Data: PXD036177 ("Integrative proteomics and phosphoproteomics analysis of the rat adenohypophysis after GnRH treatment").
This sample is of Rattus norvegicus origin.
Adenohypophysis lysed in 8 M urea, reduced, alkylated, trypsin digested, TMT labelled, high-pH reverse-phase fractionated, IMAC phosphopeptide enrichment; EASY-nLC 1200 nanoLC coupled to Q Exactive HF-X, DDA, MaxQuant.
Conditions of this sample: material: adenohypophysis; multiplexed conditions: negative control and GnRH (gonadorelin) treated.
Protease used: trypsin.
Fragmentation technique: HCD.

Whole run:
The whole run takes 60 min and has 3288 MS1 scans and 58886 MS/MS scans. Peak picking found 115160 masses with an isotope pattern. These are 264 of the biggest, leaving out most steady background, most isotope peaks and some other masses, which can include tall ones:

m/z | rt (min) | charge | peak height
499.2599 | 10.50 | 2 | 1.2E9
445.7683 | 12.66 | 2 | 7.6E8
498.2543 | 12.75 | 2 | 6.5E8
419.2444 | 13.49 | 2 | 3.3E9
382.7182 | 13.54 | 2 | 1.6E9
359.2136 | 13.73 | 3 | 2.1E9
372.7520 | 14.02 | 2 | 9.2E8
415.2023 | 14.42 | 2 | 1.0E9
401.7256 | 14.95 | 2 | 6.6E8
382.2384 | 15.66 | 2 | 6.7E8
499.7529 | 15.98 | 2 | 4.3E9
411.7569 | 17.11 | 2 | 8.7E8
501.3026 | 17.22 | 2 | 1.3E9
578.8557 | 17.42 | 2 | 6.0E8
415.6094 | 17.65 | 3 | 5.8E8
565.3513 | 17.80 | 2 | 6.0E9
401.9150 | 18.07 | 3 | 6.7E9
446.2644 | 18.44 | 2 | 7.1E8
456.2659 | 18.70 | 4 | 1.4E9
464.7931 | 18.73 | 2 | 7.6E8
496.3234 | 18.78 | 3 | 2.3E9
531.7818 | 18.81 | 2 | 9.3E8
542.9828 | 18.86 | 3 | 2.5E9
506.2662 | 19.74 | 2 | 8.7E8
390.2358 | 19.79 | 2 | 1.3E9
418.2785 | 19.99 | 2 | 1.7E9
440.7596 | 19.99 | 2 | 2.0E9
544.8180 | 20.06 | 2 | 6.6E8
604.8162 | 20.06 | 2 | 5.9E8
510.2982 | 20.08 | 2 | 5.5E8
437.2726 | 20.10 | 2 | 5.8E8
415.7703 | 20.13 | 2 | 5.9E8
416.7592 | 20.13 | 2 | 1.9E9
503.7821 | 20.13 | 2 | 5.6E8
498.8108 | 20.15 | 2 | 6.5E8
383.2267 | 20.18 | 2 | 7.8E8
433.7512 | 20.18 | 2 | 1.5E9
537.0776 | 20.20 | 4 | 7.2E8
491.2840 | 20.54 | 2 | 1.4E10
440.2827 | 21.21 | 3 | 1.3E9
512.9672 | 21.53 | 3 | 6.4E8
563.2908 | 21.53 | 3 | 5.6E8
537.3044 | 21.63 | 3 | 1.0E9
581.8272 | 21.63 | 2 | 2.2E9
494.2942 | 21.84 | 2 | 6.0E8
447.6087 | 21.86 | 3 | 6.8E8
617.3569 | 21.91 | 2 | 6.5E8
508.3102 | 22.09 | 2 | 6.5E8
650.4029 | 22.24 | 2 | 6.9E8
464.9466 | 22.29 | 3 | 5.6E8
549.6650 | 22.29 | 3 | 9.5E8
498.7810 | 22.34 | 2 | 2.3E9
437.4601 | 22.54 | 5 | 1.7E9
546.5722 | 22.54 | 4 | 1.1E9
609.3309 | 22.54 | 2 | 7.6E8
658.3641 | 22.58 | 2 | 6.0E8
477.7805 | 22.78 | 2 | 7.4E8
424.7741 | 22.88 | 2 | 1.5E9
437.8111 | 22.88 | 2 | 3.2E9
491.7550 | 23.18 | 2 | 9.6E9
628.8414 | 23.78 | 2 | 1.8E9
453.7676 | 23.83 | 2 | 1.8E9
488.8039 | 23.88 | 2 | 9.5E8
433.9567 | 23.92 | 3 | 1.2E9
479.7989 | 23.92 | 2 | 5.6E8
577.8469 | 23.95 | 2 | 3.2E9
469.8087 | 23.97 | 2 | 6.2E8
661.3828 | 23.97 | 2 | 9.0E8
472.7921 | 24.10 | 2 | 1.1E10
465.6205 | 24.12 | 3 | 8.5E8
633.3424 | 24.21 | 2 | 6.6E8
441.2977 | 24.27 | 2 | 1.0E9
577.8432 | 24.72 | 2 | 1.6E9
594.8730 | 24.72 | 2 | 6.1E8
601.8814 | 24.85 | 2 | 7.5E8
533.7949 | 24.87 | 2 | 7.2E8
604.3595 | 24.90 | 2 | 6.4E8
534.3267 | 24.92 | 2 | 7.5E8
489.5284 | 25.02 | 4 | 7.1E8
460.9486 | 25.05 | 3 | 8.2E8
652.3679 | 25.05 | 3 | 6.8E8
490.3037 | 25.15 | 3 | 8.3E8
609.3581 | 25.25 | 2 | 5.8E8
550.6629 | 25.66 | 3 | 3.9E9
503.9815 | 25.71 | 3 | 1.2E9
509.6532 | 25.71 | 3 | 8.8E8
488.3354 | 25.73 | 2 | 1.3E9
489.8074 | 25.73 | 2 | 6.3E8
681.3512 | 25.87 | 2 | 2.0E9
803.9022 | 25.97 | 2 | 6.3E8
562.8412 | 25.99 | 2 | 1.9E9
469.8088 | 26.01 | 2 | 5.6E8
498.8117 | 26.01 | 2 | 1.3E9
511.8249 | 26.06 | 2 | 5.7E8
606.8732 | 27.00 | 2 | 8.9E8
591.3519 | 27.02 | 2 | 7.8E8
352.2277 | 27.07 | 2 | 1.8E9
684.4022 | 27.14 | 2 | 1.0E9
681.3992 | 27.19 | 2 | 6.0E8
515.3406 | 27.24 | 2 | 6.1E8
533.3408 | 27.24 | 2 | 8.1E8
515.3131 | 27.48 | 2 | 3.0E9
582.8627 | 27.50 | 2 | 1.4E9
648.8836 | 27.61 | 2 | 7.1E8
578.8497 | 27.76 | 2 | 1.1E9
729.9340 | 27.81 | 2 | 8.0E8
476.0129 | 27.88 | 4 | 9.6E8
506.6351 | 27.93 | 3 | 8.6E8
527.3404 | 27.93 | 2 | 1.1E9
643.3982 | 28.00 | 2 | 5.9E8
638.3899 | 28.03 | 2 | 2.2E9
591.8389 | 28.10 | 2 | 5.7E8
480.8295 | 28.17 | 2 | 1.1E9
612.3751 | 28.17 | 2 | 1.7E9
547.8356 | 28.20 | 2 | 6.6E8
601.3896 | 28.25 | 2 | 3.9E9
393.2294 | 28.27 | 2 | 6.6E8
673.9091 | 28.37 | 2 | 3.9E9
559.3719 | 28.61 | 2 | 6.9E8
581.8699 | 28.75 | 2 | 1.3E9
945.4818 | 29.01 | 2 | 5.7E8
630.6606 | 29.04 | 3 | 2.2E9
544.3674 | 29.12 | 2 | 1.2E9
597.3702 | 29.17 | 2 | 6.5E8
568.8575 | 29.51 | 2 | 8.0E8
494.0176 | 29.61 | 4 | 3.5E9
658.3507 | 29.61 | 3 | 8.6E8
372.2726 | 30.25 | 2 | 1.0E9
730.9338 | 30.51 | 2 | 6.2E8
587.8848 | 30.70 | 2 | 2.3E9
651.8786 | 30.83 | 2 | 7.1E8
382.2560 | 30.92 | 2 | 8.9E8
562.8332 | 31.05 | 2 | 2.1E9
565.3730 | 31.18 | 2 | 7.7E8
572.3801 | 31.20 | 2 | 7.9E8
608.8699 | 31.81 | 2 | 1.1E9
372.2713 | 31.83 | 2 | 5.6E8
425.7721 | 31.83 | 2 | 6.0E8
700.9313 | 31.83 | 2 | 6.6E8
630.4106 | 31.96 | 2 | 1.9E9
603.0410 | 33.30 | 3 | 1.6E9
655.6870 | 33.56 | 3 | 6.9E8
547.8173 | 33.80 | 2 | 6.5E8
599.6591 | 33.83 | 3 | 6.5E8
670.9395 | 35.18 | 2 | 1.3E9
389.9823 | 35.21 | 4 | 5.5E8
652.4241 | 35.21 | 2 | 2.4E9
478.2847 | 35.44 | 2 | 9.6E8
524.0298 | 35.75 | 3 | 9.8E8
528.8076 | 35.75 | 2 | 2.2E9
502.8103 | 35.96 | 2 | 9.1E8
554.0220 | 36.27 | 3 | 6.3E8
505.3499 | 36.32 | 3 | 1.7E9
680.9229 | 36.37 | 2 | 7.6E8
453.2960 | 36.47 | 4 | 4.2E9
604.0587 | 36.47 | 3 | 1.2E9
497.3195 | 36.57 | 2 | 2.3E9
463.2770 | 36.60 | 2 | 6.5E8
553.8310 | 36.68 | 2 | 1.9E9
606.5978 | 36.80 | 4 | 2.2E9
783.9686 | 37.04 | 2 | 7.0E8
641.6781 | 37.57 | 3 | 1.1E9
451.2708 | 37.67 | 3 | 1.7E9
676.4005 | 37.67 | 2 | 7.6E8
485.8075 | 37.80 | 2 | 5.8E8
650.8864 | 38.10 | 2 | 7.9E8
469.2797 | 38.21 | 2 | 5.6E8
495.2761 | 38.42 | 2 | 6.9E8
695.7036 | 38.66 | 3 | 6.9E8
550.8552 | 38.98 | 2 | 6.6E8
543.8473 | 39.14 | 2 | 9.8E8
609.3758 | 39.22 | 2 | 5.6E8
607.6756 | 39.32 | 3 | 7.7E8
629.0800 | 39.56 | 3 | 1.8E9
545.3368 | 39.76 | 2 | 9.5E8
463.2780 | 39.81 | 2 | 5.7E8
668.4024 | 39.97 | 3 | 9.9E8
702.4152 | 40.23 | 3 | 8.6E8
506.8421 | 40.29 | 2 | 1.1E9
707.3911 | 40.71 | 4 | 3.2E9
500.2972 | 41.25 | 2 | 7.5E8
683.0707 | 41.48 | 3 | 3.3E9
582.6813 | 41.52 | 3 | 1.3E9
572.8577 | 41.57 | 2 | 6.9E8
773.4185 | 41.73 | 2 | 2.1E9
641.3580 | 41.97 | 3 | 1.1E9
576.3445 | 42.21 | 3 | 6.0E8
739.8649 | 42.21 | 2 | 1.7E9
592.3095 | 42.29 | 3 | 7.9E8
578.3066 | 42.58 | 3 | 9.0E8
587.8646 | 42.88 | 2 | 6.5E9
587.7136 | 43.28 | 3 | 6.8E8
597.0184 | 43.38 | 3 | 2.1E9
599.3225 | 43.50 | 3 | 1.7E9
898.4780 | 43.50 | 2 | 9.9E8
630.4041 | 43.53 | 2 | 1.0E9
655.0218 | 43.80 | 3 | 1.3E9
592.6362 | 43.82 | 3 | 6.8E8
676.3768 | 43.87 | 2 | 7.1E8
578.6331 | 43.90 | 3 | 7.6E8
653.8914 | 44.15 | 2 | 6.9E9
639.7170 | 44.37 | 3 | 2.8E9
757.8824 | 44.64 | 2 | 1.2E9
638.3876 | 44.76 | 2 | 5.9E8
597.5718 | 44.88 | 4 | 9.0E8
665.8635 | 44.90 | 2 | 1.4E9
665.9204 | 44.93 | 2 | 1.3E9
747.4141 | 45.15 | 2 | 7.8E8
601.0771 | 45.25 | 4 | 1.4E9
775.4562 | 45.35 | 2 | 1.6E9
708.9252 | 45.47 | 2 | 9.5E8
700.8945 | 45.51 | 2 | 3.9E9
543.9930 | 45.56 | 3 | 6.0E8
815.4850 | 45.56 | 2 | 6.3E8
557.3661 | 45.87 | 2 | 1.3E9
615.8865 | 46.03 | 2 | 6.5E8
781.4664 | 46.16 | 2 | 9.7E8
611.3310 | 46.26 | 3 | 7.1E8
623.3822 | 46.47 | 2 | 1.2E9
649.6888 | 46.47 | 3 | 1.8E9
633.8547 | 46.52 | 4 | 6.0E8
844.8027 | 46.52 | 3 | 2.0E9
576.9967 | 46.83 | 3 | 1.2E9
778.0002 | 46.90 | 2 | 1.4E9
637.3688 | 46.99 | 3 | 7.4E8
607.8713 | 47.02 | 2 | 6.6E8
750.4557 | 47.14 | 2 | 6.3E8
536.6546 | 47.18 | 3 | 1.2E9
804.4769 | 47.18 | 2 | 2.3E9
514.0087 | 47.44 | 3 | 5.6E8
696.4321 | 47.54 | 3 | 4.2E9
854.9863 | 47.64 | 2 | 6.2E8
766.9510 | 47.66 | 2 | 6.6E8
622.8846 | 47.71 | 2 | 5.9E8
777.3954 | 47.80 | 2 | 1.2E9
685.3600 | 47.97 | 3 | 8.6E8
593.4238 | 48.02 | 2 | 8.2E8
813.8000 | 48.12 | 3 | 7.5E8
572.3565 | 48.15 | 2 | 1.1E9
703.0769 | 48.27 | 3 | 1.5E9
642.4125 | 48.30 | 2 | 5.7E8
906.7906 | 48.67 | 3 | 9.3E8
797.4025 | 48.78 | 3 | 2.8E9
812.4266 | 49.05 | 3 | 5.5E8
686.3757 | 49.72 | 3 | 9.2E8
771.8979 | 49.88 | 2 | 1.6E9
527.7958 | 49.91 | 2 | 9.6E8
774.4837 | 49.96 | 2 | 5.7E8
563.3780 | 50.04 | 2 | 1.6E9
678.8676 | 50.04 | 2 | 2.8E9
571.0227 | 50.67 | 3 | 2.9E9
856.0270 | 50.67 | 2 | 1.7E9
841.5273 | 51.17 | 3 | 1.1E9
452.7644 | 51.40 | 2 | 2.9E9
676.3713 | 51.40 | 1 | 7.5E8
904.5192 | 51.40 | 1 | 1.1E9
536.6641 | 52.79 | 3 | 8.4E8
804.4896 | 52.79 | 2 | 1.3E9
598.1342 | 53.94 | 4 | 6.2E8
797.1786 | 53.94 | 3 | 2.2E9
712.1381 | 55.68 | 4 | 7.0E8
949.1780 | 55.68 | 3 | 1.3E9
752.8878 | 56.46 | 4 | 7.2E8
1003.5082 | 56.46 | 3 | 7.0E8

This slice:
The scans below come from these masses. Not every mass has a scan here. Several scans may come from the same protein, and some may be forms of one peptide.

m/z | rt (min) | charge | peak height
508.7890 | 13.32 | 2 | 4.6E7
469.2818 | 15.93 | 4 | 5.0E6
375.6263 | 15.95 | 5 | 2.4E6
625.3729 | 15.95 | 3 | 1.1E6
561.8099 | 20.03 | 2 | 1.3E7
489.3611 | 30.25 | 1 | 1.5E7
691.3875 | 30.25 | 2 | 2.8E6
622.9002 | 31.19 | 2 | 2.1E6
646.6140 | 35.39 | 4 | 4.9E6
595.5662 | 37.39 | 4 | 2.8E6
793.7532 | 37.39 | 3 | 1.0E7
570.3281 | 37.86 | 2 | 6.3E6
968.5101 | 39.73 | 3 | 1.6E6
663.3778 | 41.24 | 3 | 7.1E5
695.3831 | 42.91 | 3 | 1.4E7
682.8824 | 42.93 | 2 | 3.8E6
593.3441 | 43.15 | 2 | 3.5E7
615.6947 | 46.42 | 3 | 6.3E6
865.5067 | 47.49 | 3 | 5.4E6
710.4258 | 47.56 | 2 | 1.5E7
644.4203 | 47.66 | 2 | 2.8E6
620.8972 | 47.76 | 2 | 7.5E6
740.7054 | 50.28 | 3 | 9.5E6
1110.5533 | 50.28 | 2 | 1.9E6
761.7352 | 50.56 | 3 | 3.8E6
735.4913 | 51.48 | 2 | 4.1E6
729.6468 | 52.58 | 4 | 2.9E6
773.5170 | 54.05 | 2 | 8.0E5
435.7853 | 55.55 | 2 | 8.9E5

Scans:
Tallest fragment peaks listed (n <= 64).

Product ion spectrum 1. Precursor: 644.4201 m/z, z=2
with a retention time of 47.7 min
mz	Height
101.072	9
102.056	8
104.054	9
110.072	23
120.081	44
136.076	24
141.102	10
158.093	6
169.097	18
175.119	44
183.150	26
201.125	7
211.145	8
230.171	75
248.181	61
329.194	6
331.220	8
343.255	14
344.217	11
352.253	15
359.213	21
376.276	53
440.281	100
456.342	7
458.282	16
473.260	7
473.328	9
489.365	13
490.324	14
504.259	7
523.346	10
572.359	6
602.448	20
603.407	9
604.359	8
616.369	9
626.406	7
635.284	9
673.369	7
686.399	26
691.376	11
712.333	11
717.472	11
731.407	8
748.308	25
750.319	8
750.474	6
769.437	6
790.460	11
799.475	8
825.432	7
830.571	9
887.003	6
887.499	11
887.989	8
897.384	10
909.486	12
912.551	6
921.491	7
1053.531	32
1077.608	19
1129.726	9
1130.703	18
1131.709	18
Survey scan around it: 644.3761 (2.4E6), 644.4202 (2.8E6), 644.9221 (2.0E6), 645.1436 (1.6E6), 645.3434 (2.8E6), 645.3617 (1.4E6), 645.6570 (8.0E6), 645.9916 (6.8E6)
Assignments: {"376.276": "y1 +K[TMT6plex]", "489.365": "y2 +L", "602.448": "y3 +L", "717.472": "y4 +D", "830.571": "y5 +I", "359.213": "b1 +[TMT6plex]-E", "458.282": "b2 +V", "686.399": "b4 +ID", "799.475": "b5 +L", "912.551": "b6 +L", "331.220": "a1", "102.056": "E immonium", "230.171": "intact tag"}
ID: [TMT6plex]-EVIDLLK[TMT6plex]
Assignment confidence: uncertain
Other contenders: [TMT6plex]-EVLDILK[TMT6plex] (uncertain); [TMT6plex]-IIDDLLK[TMT6plex] (outside chance)

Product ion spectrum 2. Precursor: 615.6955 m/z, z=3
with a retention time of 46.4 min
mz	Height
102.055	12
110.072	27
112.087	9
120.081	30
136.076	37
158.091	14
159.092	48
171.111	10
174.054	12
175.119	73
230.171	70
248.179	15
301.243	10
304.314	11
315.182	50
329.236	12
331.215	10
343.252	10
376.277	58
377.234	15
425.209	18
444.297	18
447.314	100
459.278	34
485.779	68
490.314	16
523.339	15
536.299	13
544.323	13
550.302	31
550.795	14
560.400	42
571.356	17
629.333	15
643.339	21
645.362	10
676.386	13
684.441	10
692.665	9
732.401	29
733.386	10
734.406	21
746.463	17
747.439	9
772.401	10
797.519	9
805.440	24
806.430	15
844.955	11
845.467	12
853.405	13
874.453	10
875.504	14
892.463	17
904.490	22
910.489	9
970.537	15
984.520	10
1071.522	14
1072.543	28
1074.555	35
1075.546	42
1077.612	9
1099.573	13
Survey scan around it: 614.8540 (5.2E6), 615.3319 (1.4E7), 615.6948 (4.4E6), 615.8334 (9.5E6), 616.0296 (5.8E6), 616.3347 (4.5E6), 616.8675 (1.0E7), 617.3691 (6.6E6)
Assignments: {"376.277": "y1 +K[TMT6plex]", "447.314": "y2 +A", "560.400": "y3 +I", "746.463": "y4 +W", "875.504": "y5 +E", "315.182": "b3++ +[TMT6plex]-RQD", "970.537": "b6 +LID", "485.779": "b6++", "1099.573": "b7 +E", "550.302": "b7++", "643.339": "b8++ +W", "102.055": "E immonium", "112.087": "R-NH3 immonium", "159.092": "W immonium", "230.171": "intact tag"}
ID: [TMT6plex]-RQDLIDEWIAK[TMT6plex]
Assignment confidence: secure

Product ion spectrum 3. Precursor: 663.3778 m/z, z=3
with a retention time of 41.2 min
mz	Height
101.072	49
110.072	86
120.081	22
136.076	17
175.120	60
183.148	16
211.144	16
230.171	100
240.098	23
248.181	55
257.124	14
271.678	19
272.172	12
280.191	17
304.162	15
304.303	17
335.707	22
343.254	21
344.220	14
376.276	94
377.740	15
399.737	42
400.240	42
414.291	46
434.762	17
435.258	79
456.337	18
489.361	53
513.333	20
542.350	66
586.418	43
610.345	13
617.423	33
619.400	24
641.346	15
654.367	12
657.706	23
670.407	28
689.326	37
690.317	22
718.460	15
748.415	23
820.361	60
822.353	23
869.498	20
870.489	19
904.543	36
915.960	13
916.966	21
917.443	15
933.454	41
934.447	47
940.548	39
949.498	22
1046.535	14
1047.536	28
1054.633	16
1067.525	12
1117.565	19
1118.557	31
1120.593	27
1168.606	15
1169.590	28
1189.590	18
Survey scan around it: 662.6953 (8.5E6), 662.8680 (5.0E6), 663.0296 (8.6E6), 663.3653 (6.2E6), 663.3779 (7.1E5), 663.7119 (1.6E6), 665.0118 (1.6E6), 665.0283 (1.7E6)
Assignments: {"376.276": "y1 +K[TMT6plex]", "489.361": "y2 +I", "617.423": "y3 +Q", "377.740": "y4++ +H", "869.498": "y5 +N[Deamidated]", "435.258": "y5++", "343.254": "b1 +[TMT6plex]-L", "456.337": "b2 +L", "619.400": "b3 +Y", "718.460": "b4 +V", "904.543": "b6 +AD", "657.706": "precursor-NH3+++", "101.072": "Q immonium", "110.072": "H immonium", "136.076": "Y immonium", "230.171": "intact tag"}
ID: [TMT6plex]-LLYVADTNN[Deamidated]HQIK[TMT6plex]
Assignment confidence: favoured
Other contenders: [TMT6plex]-LLYVADTN[Deamidated]NHQIK[TMT6plex] (outside chance)
Positional isomers that this scan does not fully resolve.

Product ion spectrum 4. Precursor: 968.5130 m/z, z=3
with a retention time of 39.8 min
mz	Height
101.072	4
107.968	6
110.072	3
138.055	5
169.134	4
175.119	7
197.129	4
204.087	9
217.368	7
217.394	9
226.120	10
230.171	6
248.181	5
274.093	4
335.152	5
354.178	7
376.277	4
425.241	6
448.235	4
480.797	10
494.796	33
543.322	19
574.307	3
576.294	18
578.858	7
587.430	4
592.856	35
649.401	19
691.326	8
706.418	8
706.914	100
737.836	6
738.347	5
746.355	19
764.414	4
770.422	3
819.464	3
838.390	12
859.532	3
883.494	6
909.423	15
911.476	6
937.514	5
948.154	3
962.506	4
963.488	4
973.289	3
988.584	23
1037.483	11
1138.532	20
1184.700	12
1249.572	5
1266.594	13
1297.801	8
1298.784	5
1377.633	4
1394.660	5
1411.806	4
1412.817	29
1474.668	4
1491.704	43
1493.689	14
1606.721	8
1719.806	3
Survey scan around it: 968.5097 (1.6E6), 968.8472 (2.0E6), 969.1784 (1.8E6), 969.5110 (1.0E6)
Assignments: {"175.119": "y1 +R", "335.152": "y2 +C[Carbamidomethyl]", "448.235": "y3 +L", "576.294": "y4 +Q", "691.326": "y5 +D", "838.390": "y6 +F", "909.423": "y7 +A", "1037.483": "y8 +Q", "1138.532": "y9 +T", "1266.594": "y10 +Q", "1394.660": "y11 +Q", "1491.704": "y12 +P", "746.355": "y12++", "1606.721": "y13 +D", "1719.806": "y14 +L", "587.430": "b1 +[TMT6plex]-K[TMT6plex]", "859.532": "b4 +ANS", "988.584": "b5 +E", "494.796": "b5++", "543.322": "b6++ +P", "1184.700": "b7 +V", "592.856": "b7++", "1297.801": "b8 +L", "649.401": "b8++", "1412.817": "b9 +D", "706.914": "b9++", "819.464": "b11++ +PQ", "883.494": "b12++ +Q", "1249.572": "y10-NH3", "1377.633": "y11-NH3", "1474.668": "y12-NH3", "737.836": "y12-NH3++", "962.506": "precursor-H2O+++", "169.134": "internal PV-CO", "197.129": "internal PV", "226.120": "internal PQ", "354.178": "internal PQQ", "425.241": "internal PVLD", "101.072": "Q immonium", "230.171": "intact tag"}
ID: [TMT6plex]-K[TMT6plex]ANSEPVLDPQQTQAFDQLC[Carbamidomethyl]R
Assignment confidence: secure

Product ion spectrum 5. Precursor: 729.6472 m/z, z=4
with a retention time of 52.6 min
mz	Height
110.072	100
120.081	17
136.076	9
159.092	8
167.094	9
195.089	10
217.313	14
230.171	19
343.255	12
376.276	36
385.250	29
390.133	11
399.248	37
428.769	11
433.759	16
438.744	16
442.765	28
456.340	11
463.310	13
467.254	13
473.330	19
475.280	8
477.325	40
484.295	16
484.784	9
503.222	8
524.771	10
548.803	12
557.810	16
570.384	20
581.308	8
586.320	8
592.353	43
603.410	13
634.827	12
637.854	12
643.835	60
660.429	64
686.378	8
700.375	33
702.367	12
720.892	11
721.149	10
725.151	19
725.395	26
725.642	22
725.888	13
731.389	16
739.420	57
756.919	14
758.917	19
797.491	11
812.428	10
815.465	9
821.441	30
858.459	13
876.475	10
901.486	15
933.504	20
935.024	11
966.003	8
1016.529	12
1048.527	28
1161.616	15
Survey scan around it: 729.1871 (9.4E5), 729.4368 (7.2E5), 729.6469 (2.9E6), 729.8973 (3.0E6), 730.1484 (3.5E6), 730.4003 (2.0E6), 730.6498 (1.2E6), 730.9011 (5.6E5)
Assignments: {"376.276": "y1 +K[TMT6plex]", "477.325": "y2 +T", "592.353": "y3 +D", "739.420": "y4 +F", "876.475": "y5 +H", "438.744": "y5++", "933.504": "y6 +G", "467.254": "y6++", "1048.527": "y7 +D", "524.771": "y7++", "1161.616": "y8 +I", "581.308": "y8++", "637.854": "y9++ +L", "702.367": "y10++ +E", "758.917": "y11++ +L", "815.465": "y12++ +I", "901.486": "y14++ +GD", "966.003": "y15++ +E", "1016.529": "y16++ +T", "343.255": "b1 +[TMT6plex]-L", "456.340": "b2 +L", "603.410": "b3 +F", "660.429": "b4 +G", "797.491": "b5 +H", "399.248": "b5++", "442.765": "b6++ +S", "557.810": "b8++ +TE", "586.320": "b9++ +G", "643.835": "b10++ +D", "700.375": "b11++ +I", "756.919": "b12++ +L", "821.441": "b13++ +E", "433.759": "b6-H2O++", "548.803": "b8-H2O++", "634.827": "b10-H2O++", "812.428": "b13-H2O++", "725.151": "precursor-H2O++++", "725.395": "precursor-NH3++++", "167.094": "internal GH-CO", "195.089": "internal GH", "110.072": "H immonium", "120.081": "F immonium", "230.171": "intact tag", "725.642": "precursor-NH3++++ isotope", "725.888": "precursor-NH3++++ 2nd isotope"}
ID: [TMT6plex]-LLFGHSTEGDILELIDGHFDTK[TMT6plex]
Assignment confidence: secure

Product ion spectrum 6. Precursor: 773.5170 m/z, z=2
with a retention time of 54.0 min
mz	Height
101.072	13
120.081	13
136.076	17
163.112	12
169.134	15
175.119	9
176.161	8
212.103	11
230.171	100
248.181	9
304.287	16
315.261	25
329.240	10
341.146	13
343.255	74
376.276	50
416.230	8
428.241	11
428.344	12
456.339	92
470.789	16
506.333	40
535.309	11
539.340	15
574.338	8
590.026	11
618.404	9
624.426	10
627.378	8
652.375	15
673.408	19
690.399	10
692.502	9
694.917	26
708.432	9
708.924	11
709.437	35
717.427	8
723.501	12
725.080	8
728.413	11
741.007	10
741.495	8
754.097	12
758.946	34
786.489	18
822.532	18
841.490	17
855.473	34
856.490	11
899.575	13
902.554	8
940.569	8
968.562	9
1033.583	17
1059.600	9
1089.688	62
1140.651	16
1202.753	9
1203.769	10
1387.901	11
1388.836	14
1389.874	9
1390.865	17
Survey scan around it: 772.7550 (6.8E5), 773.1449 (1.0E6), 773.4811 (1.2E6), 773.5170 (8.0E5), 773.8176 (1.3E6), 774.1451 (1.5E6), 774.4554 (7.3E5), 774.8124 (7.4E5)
Assignments: {"376.276": "y1 +K[TMT6plex]", "539.340": "y2 +Y", "822.532": "y5 +LGL", "1089.688": "y8 +PAV", "343.255": "b1 +[TMT6plex]-L", "456.339": "b2 +L", "624.426": "b4 +PA", "723.501": "b5 +V", "315.261": "a1", "428.344": "a2", "136.076": "Y immonium", "230.171": "intact tag"}
ID: [TMT6plex]-LLPAVLGLYK[TMT6plex] as its M+1 isotope
Assignment confidence: secure

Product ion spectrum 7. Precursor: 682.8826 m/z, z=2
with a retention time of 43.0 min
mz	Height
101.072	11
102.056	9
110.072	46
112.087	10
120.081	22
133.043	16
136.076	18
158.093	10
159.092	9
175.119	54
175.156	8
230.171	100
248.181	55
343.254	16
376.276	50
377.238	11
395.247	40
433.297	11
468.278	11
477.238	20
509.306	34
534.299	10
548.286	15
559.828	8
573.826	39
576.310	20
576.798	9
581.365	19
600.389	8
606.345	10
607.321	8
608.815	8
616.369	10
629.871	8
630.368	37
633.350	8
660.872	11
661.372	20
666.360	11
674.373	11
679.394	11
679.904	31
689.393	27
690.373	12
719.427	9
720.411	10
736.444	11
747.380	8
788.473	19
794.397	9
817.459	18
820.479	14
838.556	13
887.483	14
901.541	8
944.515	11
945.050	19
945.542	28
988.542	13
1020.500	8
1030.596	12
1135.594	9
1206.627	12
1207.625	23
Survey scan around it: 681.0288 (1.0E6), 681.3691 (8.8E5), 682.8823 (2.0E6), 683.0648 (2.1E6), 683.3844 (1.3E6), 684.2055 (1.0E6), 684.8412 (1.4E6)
Assignments: {"175.119": "y1 +R", "887.483": "y8", "988.542": "y9 +T", "377.238": "b1 +[TMT6plex]-F", "606.345": "b4 +TGA", "719.427": "b5 +L", "820.479": "b6 +T", "1030.596": "b8 +PL", "158.093": "y1-NH3", "674.373": "precursor-NH3++", "112.087": "R-NH3 immonium", "120.081": "F immonium", "133.043": "C(cam) immonium", "230.171": "intact tag"}
ID: [TMT6plex]-FTGALTPLC[Carbamidomethyl]R
Assignment confidence: secure

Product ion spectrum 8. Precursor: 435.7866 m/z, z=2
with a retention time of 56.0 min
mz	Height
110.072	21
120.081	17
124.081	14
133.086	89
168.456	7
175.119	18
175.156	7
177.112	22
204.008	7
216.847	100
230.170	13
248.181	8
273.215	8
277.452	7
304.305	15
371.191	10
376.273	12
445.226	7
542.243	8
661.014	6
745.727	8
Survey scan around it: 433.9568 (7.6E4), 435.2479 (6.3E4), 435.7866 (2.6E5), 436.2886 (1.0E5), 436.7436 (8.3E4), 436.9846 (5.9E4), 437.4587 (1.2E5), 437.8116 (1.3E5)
Assignments: nothing assigned
ID: none found

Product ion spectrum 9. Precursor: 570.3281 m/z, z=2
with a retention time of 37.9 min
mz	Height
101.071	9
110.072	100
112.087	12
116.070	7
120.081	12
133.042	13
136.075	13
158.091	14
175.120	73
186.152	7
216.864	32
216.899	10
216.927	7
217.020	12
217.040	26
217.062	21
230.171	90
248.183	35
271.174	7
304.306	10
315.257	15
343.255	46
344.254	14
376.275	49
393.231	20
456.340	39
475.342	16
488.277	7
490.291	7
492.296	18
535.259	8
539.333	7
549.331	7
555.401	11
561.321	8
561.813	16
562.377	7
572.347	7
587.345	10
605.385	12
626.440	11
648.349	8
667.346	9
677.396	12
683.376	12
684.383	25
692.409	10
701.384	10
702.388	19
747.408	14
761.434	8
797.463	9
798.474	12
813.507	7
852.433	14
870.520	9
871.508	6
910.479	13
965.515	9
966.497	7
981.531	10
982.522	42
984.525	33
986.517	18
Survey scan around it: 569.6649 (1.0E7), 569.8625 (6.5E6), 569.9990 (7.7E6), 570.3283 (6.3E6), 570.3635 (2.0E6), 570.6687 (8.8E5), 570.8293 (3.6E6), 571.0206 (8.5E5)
Assignments: {"175.120": "y1 +R", "535.259": "y4 +SC[Carbamidomethyl]L", "648.349": "y5 +L", "747.408": "y6 +V", "393.231": "b1 +[TMT6plex]-Y", "492.296": "b2 +V", "605.385": "b3 +L", "692.409": "b4 +S", "852.433": "b5 +C[Carbamidomethyl]", "965.515": "b6 +L", "158.091": "y1-NH3", "271.174": "y2-NH3", "561.321": "precursor-H2O++", "561.813": "precursor-NH3++", "112.087": "R-NH3 immonium", "133.042": "C(cam) immonium", "136.075": "Y immonium"}
ID: [TMT6plex]-YVLSC[Carbamidomethyl]LR
Assignment confidence: secure

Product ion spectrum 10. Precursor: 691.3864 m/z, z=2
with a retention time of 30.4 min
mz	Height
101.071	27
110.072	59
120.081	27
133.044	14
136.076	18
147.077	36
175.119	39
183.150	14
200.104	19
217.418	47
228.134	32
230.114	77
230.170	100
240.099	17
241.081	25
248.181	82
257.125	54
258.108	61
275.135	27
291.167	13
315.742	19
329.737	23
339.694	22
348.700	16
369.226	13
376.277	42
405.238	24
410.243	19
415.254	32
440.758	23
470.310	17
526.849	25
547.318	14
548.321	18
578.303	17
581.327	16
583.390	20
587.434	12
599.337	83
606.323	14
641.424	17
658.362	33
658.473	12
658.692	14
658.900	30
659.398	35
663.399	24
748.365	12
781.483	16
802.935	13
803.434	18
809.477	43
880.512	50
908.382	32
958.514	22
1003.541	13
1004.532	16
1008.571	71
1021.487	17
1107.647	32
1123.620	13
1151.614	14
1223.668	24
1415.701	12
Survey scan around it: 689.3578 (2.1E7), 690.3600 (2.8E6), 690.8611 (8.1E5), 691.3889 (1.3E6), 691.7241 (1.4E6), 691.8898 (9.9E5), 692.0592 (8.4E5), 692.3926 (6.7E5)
Assignments: {"147.077": "y1 +Q", "275.135": "y2 +Q", "415.254": "b2 +[TMT6plex]-GQ", "599.337": "b4 +PS", "809.477": "b6 +PL", "880.512": "b7 +A", "1008.571": "b8 +Q", "1107.647": "b9 +V", "257.125": "y2-H2O", "258.108": "y2-NH3", "581.327": "b4-H2O", "781.483": "a6", "410.243": "internal PLAQ", "101.071": "Q immonium", "230.170": "intact tag"}
ID: [TMT6plex]-GQPSPLAQVQQ
Assignment confidence: secure

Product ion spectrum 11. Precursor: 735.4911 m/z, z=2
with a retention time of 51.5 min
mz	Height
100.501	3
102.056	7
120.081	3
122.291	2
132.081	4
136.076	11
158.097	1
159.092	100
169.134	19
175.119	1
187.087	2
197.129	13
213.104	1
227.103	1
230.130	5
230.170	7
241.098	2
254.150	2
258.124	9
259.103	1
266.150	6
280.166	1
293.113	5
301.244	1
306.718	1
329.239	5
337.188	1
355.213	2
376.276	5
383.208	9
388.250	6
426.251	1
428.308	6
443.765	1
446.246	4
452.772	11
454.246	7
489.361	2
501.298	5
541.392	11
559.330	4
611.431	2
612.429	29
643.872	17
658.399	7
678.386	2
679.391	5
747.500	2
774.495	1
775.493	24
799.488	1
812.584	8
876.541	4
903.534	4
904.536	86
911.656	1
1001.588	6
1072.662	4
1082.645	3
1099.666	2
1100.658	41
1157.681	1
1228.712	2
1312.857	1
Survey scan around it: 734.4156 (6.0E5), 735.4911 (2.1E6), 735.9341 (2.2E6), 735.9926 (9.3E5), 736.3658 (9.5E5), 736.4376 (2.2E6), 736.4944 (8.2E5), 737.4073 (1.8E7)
Assignments: {"376.276": "y1 +K[TMT6plex]", "489.361": "y2 +L", "812.584": "y5 +PLL", "911.656": "y6 +V", "446.246": "b2 +[TMT6plex]-TD", "559.330": "b3 +L", "658.399": "b4 +V", "230.170": "intact tag"}
ID: [TMT6plex]-TDLVPLLLK[TMT6plex]
Assignment confidence: probable

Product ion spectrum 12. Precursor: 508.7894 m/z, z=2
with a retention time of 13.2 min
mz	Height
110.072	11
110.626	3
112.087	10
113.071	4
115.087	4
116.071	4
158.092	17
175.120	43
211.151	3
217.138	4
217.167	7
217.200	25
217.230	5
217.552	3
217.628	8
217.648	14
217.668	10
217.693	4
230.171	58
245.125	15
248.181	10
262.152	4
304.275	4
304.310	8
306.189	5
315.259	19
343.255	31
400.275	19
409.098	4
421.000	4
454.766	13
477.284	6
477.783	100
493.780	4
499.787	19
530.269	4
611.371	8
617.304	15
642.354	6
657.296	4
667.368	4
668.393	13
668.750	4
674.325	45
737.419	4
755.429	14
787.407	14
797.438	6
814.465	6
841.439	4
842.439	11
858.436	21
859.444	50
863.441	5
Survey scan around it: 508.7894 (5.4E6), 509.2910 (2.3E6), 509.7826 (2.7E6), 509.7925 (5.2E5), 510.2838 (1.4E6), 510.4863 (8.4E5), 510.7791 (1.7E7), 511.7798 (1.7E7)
Assignments: {"175.120": "y1 +R", "262.152": "y2 +S", "617.304": "y7", "674.325": "y8 +G", "343.255": "b1 +[TMT6plex]-L", "400.275": "b2 +G", "611.371": "b5 +PGG", "668.393": "b6 +G", "755.429": "b7 +S", "158.092": "y1-NH3", "245.125": "y2-NH3", "657.296": "y8-NH3", "737.419": "b7-H2O", "315.259": "a1", "499.787": "precursor-H2O++", "112.087": "R-NH3 immonium", "230.171": "intact tag"}
ID: [TMT6plex]-LGPGGGSSR
Assignment confidence: secure

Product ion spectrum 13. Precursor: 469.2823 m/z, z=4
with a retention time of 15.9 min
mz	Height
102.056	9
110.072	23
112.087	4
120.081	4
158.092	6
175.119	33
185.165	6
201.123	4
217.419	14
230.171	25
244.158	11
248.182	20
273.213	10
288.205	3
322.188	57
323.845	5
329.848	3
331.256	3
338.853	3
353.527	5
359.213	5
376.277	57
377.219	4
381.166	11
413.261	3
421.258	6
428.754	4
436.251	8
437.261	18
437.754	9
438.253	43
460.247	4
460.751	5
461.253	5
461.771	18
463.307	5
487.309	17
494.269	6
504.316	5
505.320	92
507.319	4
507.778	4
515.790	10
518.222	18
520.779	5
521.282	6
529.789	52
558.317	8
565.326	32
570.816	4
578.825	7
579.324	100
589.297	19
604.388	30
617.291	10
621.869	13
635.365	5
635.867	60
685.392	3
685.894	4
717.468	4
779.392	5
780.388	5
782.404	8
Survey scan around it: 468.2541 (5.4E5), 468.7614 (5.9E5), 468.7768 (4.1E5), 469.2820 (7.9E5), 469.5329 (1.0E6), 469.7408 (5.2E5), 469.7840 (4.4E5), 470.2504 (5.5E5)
Assignments: {"376.277": "y1 +K[TMT6plex]", "505.320": "y2 +E", "604.388": "y3 +V", "717.468": "y4 +L", "359.213": "b1 +[TMT6plex]-E", "494.269": "b6++", "329.848": "b6+++", "529.789": "b7++ +A", "353.527": "b7+++", "579.324": "b8++ +V", "635.867": "b9++ +L", "685.392": "b10++ +V", "487.309": "y2-H2O", "244.158": "y2-H2O++", "520.779": "b7-H2O++", "521.282": "b7-NH3++", "570.816": "b8-NH3++", "102.056": "E immonium", "110.072": "H immonium", "112.087": "R-NH3 immonium", "230.171": "intact tag", "685.894": "b10++ isotope"}
ID: [TMT6plex]-EHRPHTAVLVEK[TMT6plex]
Assignment confidence: secure

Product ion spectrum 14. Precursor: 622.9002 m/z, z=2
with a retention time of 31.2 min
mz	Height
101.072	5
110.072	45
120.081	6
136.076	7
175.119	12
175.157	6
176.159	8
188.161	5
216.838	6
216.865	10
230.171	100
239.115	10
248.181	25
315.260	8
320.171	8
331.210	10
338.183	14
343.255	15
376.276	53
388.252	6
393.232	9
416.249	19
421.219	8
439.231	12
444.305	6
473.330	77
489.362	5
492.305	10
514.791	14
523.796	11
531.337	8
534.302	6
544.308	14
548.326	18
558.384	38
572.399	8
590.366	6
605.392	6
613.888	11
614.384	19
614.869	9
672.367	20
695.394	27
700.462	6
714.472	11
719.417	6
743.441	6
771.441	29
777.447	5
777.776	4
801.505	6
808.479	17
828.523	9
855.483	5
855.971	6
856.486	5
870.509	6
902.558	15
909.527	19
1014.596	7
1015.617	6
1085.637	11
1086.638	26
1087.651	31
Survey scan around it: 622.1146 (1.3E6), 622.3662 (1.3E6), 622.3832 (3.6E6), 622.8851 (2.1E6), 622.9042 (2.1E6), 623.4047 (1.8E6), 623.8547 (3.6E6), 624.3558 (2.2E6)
Assignments: {"376.276": "y1 +K[TMT6plex]", "489.362": "y2 +I", "714.472": "y4 +PQ", "801.505": "y5 +S", "902.558": "y6 +T", "343.255": "b1 +[TMT6plex]-I", "444.305": "b2 +T", "531.337": "b3 +S", "315.260": "a1", "614.384": "precursor-NH3++", "101.072": "Q immonium", "230.171": "intact tag"}
ID: [TMT6plex]-ITSPQIK[TMT6plex]
Assignment confidence: uncertain

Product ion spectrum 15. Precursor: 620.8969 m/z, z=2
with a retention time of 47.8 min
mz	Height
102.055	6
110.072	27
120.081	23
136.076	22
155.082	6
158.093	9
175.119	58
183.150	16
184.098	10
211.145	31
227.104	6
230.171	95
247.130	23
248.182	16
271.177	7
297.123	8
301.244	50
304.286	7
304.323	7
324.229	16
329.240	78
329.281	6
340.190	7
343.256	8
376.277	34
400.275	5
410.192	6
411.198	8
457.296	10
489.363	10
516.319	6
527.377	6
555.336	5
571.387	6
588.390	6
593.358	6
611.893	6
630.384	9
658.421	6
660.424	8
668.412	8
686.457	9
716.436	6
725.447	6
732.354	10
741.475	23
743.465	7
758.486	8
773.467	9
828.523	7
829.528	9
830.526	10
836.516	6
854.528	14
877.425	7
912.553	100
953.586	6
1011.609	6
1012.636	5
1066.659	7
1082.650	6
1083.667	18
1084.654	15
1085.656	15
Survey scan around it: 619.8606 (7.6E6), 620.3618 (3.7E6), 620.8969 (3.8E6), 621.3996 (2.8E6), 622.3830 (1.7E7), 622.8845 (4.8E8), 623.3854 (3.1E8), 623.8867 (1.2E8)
Assignments: {"175.119": "y1 +R", "686.457": "y6", "912.553": "y8 +PE", "329.240": "b1 +[TMT6plex]-V", "555.336": "b3 +PE", "668.412": "b4 +I", "854.528": "b6 +VS", "953.586": "b7 +V", "158.093": "y1-NH3", "271.177": "y2-NH3", "836.516": "b6-H2O", "301.244": "a1", "611.893": "precursor-H2O++", "340.190": "internal PEI", "102.055": "E immonium", "230.171": "intact tag"}
ID: [TMT6plex]-VPEIVSVLR
Assignment confidence: secure

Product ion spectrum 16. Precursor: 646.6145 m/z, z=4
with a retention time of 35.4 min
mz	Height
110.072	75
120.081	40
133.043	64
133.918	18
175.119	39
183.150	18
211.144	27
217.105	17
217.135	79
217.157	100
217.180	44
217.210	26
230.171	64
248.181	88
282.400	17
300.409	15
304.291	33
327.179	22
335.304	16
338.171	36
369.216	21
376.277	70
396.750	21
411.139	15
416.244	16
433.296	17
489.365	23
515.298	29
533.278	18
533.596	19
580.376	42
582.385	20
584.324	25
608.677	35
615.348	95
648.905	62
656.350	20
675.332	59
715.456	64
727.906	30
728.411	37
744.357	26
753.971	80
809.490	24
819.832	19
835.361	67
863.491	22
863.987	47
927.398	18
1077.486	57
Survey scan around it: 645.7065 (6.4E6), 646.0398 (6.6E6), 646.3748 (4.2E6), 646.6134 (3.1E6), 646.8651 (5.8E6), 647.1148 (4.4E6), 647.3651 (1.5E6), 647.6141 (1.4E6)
Assignments: {"376.277": "y1 +K[TMT6plex]", "489.365": "y2 +L", "715.456": "y4 +PE", "580.376": "y6++ +SK[TMT6plex]", "648.905": "y7++ +H", "753.971": "y9++ +PL", "515.298": "b3 +[TMT6plex]-GEV", "675.332": "b4 +C[Carbamidomethyl]", "835.361": "b5 +C[Carbamidomethyl]", "1077.486": "b7 +IE", "809.490": "y10-H2O++", "110.072": "H immonium", "133.043": "C(cam) immonium", "230.171": "intact tag"}
ID: [TMT6plex]-GEVC[Carbamidomethyl]C[Carbamidomethyl]IEPLHSK[TMT6plex]PELK[TMT6plex]
Assignment confidence: secure

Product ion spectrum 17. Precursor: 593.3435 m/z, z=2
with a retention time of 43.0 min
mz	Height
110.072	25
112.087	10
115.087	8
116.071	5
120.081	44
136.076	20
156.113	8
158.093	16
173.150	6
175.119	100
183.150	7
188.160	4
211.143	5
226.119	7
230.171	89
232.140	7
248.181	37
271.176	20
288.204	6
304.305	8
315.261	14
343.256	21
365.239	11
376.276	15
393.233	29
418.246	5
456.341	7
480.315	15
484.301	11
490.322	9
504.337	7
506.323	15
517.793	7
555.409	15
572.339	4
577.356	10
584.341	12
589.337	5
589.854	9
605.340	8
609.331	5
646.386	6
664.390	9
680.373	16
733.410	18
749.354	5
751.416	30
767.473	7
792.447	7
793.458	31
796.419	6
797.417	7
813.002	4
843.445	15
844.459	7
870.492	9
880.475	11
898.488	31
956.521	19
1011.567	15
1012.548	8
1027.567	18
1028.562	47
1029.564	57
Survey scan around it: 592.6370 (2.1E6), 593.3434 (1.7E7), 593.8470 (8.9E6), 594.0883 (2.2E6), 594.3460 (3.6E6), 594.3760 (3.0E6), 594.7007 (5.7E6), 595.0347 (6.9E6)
Assignments: {"175.119": "y1 +R", "288.204": "y2 +L", "609.331": "y5 +SSF", "680.373": "y6 +A", "793.458": "y7 +I", "393.233": "b1 +[TMT6plex]-Y", "506.323": "b2 +I", "577.356": "b3 +A", "664.390": "b4 +S", "751.416": "b5 +S", "898.488": "b6 +F", "1011.567": "b7 +L", "158.093": "y1-NH3", "271.176": "y2-NH3", "418.246": "y3-NH3", "646.386": "b4-H2O", "733.410": "b5-H2O", "880.475": "b6-H2O", "365.239": "a1", "870.492": "a6", "584.341": "precursor-H2O++", "112.087": "R-NH3 immonium", "120.081": "F immonium", "136.076": "Y immonium", "230.171": "intact tag"}
ID: [TMT6plex]-YIASSFLR
Assignment confidence: probable

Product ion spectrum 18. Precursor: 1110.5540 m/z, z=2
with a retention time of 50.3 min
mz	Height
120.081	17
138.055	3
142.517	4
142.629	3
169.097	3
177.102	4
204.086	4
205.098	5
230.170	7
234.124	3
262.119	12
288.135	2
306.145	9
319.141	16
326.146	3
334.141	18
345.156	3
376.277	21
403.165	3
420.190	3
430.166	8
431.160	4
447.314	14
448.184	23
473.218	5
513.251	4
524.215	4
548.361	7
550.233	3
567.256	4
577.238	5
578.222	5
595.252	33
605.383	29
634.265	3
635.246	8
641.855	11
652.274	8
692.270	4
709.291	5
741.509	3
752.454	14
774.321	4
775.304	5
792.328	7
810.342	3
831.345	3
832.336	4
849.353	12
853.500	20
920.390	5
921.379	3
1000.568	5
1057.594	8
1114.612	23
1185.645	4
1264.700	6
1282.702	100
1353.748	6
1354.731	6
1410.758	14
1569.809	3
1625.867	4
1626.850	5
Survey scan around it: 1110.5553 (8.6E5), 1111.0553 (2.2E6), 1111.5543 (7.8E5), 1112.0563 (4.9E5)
Assignments: {"376.277": "y1 +K[TMT6plex]", "447.314": "y2 +A", "548.361": "y3 +T", "605.383": "y4 +G", "752.454": "y5 +F", "853.500": "y6 +T", "1000.568": "y7 +F", "1057.594": "y8 +G", "1114.612": "y9 +G", "1185.645": "y10 +A", "1282.702": "y11 +P", "641.855": "y11++", "1353.748": "y12 +A", "1410.758": "y13 +G", "334.141": "b3 +[Acetyl]-SGF", "448.184": "b4 +N", "595.252": "b5 +F", "652.274": "b6 +G", "709.291": "b7 +G", "810.342": "b8 +T", "1264.700": "y11-H2O", "431.160": "b4-NH3", "577.238": "b5-H2O", "578.222": "b5-NH3", "634.265": "b6-H2O", "635.246": "b6-NH3", "692.270": "b7-NH3", "792.328": "b8-H2O", "849.353": "b9-H2O", "920.390": "b10-H2O", "921.379": "b10-NH3", "306.145": "a3", "420.190": "a4", "567.256": "a5", "169.097": "internal AP", "177.102": "internal GF-CO", "205.098": "internal GF", "234.124": "internal FN-CO", "262.119": "internal FN", "319.141": "internal GFN", "120.081": "F immonium", "230.170": "intact tag"}
ID: [Acetyl]-SGFNFGGTGAPAGGFTFGTAK[TMT6plex]
Assignment confidence: secure

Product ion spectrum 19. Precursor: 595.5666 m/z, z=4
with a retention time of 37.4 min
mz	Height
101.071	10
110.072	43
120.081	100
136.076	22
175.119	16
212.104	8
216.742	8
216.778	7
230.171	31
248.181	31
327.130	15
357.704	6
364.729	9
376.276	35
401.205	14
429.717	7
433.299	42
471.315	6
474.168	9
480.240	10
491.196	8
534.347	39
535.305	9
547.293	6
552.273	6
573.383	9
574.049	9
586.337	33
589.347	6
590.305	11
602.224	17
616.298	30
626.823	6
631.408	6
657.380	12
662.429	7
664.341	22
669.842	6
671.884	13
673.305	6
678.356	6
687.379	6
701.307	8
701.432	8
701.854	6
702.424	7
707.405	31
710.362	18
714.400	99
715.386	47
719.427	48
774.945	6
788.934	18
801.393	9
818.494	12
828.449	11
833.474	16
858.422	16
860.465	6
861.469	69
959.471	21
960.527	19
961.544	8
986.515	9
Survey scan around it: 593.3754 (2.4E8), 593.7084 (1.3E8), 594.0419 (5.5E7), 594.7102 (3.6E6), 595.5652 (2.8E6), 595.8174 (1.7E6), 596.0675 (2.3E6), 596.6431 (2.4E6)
Assignments: {"376.276": "y1 +K[TMT6plex]", "433.299": "y2 +G", "534.347": "y3 +T", "719.427": "y5 +GQ", "818.494": "y6 +V", "547.293": "y8++ +M[Oxidation]Q", "710.362": "y11++ +PND", "471.315": "b3 +[TMT6plex]-AAV", "586.337": "b4 +D", "657.380": "b5 +A", "714.400": "b6 +G", "861.469": "b7 +F", "960.527": "b8 +V", "701.854": "y11-NH3++", "833.474": "a7", "212.104": "internal PN", "327.130": "internal PND", "474.168": "internal PNDM[Oxidation]", "602.224": "internal PNDM[Oxidation]Q", "101.071": "Q immonium", "120.081": "F immonium", "230.171": "intact tag"}
ID: [TMT6plex]-AAVDAGFVPNDM[Oxidation]QVGQTGK[TMT6plex]
Assignment confidence: secure

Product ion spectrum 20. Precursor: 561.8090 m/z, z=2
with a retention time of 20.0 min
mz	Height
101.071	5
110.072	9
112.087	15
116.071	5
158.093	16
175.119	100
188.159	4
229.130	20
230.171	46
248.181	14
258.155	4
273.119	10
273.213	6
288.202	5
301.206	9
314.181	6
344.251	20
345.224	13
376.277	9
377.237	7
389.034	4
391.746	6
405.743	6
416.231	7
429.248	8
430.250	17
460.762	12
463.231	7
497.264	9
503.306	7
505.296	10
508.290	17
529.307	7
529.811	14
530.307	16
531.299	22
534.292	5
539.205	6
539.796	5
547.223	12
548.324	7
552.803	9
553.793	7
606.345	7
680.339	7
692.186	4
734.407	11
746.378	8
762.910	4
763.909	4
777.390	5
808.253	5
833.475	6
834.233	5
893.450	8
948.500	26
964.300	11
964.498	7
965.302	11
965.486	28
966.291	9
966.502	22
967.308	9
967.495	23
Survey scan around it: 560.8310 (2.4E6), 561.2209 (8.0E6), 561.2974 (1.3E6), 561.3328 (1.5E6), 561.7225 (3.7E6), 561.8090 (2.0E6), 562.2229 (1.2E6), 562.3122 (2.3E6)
Assignments: {"175.119": "y1 +R", "746.378": "y6", "377.237": "b1 +[TMT6plex]-F", "505.296": "b2 +Q", "606.345": "b3 +T", "734.407": "b4 +Q", "833.475": "b5 +V", "948.500": "b6 +D", "158.093": "y1-NH3", "273.119": "y2-NH3", "552.803": "precursor-H2O++", "101.071": "Q immonium", "112.087": "R-NH3 immonium", "230.171": "intact tag"}
ID: [TMT6plex]-FQTQVDR
Assignment confidence: secure

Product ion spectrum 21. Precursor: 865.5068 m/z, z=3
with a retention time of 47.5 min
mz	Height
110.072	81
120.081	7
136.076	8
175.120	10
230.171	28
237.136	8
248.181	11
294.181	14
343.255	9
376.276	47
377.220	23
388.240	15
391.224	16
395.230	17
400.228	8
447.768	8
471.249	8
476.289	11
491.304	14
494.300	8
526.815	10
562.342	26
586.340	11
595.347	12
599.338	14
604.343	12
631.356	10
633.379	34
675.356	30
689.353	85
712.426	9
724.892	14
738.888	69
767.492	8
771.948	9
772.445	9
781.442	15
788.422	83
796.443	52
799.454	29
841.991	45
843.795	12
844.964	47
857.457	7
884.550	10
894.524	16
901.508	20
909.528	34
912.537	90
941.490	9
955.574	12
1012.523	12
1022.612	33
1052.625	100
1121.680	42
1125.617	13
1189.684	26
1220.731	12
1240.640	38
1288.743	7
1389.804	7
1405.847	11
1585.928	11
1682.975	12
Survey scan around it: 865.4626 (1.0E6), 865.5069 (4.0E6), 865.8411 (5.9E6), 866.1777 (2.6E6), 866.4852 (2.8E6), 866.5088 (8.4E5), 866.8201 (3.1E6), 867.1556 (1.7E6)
Assignments: {"175.120": "y1 +R", "955.574": "y9", "1052.625": "y10 +P", "526.815": "y10++", "1189.684": "y11 +H", "595.347": "y11++", "1288.743": "y12 +V", "1389.804": "y13 +T", "1585.928": "y15 +PV", "1682.975": "y16 +P", "841.991": "y16++", "388.240": "b2 +[TMT6plex]-SA", "599.338": "b4 +PN", "712.426": "b5 +I", "799.454": "b6 +S", "912.537": "b7 +L", "771.948": "b13++", "781.442": "b6-H2O", "894.524": "b7-H2O", "294.181": "internal PPV", "395.230": "internal SLPP", "494.300": "internal PPVTV", "631.356": "internal PPVTVH", "110.072": "H immonium", "230.171": "intact tag", "772.445": "b13++ isotope"}
ID: [TMT6plex]-SAPNISLPPVTVHPGQALQLGLR
Assignment confidence: secure
Apparently also in the isolation window: [TMT6plex]-LSGPNNEAIDHVVILYAADK[TMT6plex], 3+, precursor 866.49. Ions: y1 376.276, y2 491.304, y3 562.342, y4 633.379, y5 796.443, y6 909.528, b7 941.490, b8 1012.523, y7 1022.612, y8 1121.680, b9 1125.617, b10 1240.640

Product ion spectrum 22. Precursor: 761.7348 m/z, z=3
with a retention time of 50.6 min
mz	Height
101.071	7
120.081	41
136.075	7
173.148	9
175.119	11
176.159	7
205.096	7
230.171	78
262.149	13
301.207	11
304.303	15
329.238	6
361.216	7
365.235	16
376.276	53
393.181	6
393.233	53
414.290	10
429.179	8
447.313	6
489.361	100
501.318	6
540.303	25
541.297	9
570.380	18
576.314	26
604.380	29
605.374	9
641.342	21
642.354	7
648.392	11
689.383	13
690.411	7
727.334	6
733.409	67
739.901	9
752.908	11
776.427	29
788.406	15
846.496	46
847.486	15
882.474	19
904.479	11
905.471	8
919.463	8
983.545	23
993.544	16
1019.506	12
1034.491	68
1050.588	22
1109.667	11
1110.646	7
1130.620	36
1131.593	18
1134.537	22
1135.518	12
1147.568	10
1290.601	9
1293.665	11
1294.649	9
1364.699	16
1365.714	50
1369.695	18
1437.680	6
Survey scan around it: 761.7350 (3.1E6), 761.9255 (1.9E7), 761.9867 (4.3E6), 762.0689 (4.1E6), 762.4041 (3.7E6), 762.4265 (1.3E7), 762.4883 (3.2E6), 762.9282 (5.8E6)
Assignments: {"175.119": "y1 +R", "262.149": "y2 +S", "361.216": "y3 +V", "576.314": "y5 +SQ", "689.383": "y6 +L", "776.427": "y7 +S", "904.479": "y8 +Q", "1019.506": "y9 +D", "1134.537": "y10 +D", "1437.680": "y13 +FGV", "329.238": "b1 +[TMT6plex]-V", "733.409": "b4 +FQE", "846.496": "b5 +I", "993.544": "b6 +F", "1050.588": "b7 +G", "101.071": "Q immonium", "120.081": "F immonium", "230.171": "intact tag"}
ID: [TMT6plex]-VFQEIFGVDDQSLSQVSR
Assignment confidence: secure

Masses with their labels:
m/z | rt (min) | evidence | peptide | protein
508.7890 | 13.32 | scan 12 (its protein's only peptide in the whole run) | [TMT6plex]-LGPGGGSSR | Tmem11 (rests on one peptide)
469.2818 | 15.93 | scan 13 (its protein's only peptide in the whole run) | [TMT6plex]-EHRPHTAVLVEK[TMT6plex] | Trim26 (rests on one peptide)
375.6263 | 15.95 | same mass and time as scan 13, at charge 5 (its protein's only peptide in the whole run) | [TMT6plex]-EHRPHTAVLVEK[TMT6plex] | Trim26 (rests on one peptide)
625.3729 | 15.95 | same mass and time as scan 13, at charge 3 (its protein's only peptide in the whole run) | [TMT6plex]-EHRPHTAVLVEK[TMT6plex] | Trim26 (rests on one peptide)
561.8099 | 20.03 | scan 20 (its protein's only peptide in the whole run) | [TMT6plex]-FQTQVDR | Scrn2 (rests on one peptide)
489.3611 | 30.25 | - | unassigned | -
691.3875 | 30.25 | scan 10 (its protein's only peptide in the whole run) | [TMT6plex]-GQPSPLAQVQQ | Mapk8 (rests on one peptide)
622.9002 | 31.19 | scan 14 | [TMT6plex]-ITSPQIK[TMT6plex] (uncertain) | Vps8, if the peptide is right
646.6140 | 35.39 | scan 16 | [TMT6plex]-GEVC[Carbamidomethyl]C[Carbamidomethyl]IEPLHSK[TMT6plex]PELK[TMT6plex] | Vps8
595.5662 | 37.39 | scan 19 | [TMT6plex]-AAVDAGFVPNDM[Oxidation]QVGQTGK[TMT6plex] | Etfa
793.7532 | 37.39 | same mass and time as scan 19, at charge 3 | [TMT6plex]-AAVDAGFVPNDM[Oxidation]QVGQTGK[TMT6plex] | Etfa
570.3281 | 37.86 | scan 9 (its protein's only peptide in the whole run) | [TMT6plex]-YVLSC[Carbamidomethyl]LR | Brd2 (rests on one peptide)
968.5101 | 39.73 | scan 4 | [TMT6plex]-K[TMT6plex]ANSEPVLDPQQTQAFDQLC[Carbamidomethyl]R | Vps8
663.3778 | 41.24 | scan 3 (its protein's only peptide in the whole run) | [TMT6plex]-LLYVADTNN[Deamidated]HQIK[TMT6plex] (site uncertain) | Nhlrc2 (rests on one peptide)
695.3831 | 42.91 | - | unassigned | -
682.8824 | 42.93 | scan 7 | [TMT6plex]-FTGALTPLC[Carbamidomethyl]R | Mroh1
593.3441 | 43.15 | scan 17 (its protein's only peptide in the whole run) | [TMT6plex]-YIASSFLR | Ig lambda-2 chain C region (P20767) (rests on one peptide)
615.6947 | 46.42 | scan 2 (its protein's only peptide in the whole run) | [TMT6plex]-RQDLIDEWIAK[TMT6plex] | Kat7 (rests on one peptide)
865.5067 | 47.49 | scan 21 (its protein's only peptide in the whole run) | [TMT6plex]-SAPNISLPPVTVHPGQALQLGLR | Nhlrc2 (rests on one peptide)
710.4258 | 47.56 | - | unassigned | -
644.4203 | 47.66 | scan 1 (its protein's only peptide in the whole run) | [TMT6plex]-EVIDLLK[TMT6plex] (I or L uncertain) | Marf1 (rests on one peptide)
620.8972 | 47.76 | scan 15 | [TMT6plex]-VPEIVSVLR | Mroh1
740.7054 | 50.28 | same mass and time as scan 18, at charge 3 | [Acetyl]-SGFNFGGTGAPAGGFTFGTAK[TMT6plex] | Nup62
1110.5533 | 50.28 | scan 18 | [Acetyl]-SGFNFGGTGAPAGGFTFGTAK[TMT6plex] | Nup62
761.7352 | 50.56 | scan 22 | [TMT6plex]-VFQEIFGVDDQSLSQVSR | Igtp
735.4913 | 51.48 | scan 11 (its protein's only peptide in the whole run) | [TMT6plex]-TDLVPLLLK[TMT6plex] | Ankrd27 (rests on one peptide)
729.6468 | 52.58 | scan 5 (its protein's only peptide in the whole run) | [TMT6plex]-LLFGHSTEGDILELIDGHFDTK[TMT6plex] | Enoph1 (rests on one peptide)
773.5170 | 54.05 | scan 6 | [TMT6plex]-LLPAVLGLYK[TMT6plex] as its M+1 isotope | Mroh1
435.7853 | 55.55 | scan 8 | unassigned | -

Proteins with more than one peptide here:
- Scans 3 and 21: 2 peptides of NHL repeat containing 2 (Nhlrc2, A0ABK0M4I3). These scans cover residues 544-556 and 596-618 of its 752 residues.
- Scans 4 and 16: 2 peptides of VPS8 subunit of CORVET complex (Vps8, A0A8I5XWN5). These scans cover residues 291-306 and 1352-1372 of its 1431 residues. Scan 14 may belong here too.
- Scans 6, 7 and 15: 3 peptides of Maestro heat-like repeat family member 1 (Mroh1, A0A0G2JV05). These scans cover residues 266-275, 497-506 and 1092-1100 of its 1641 residues.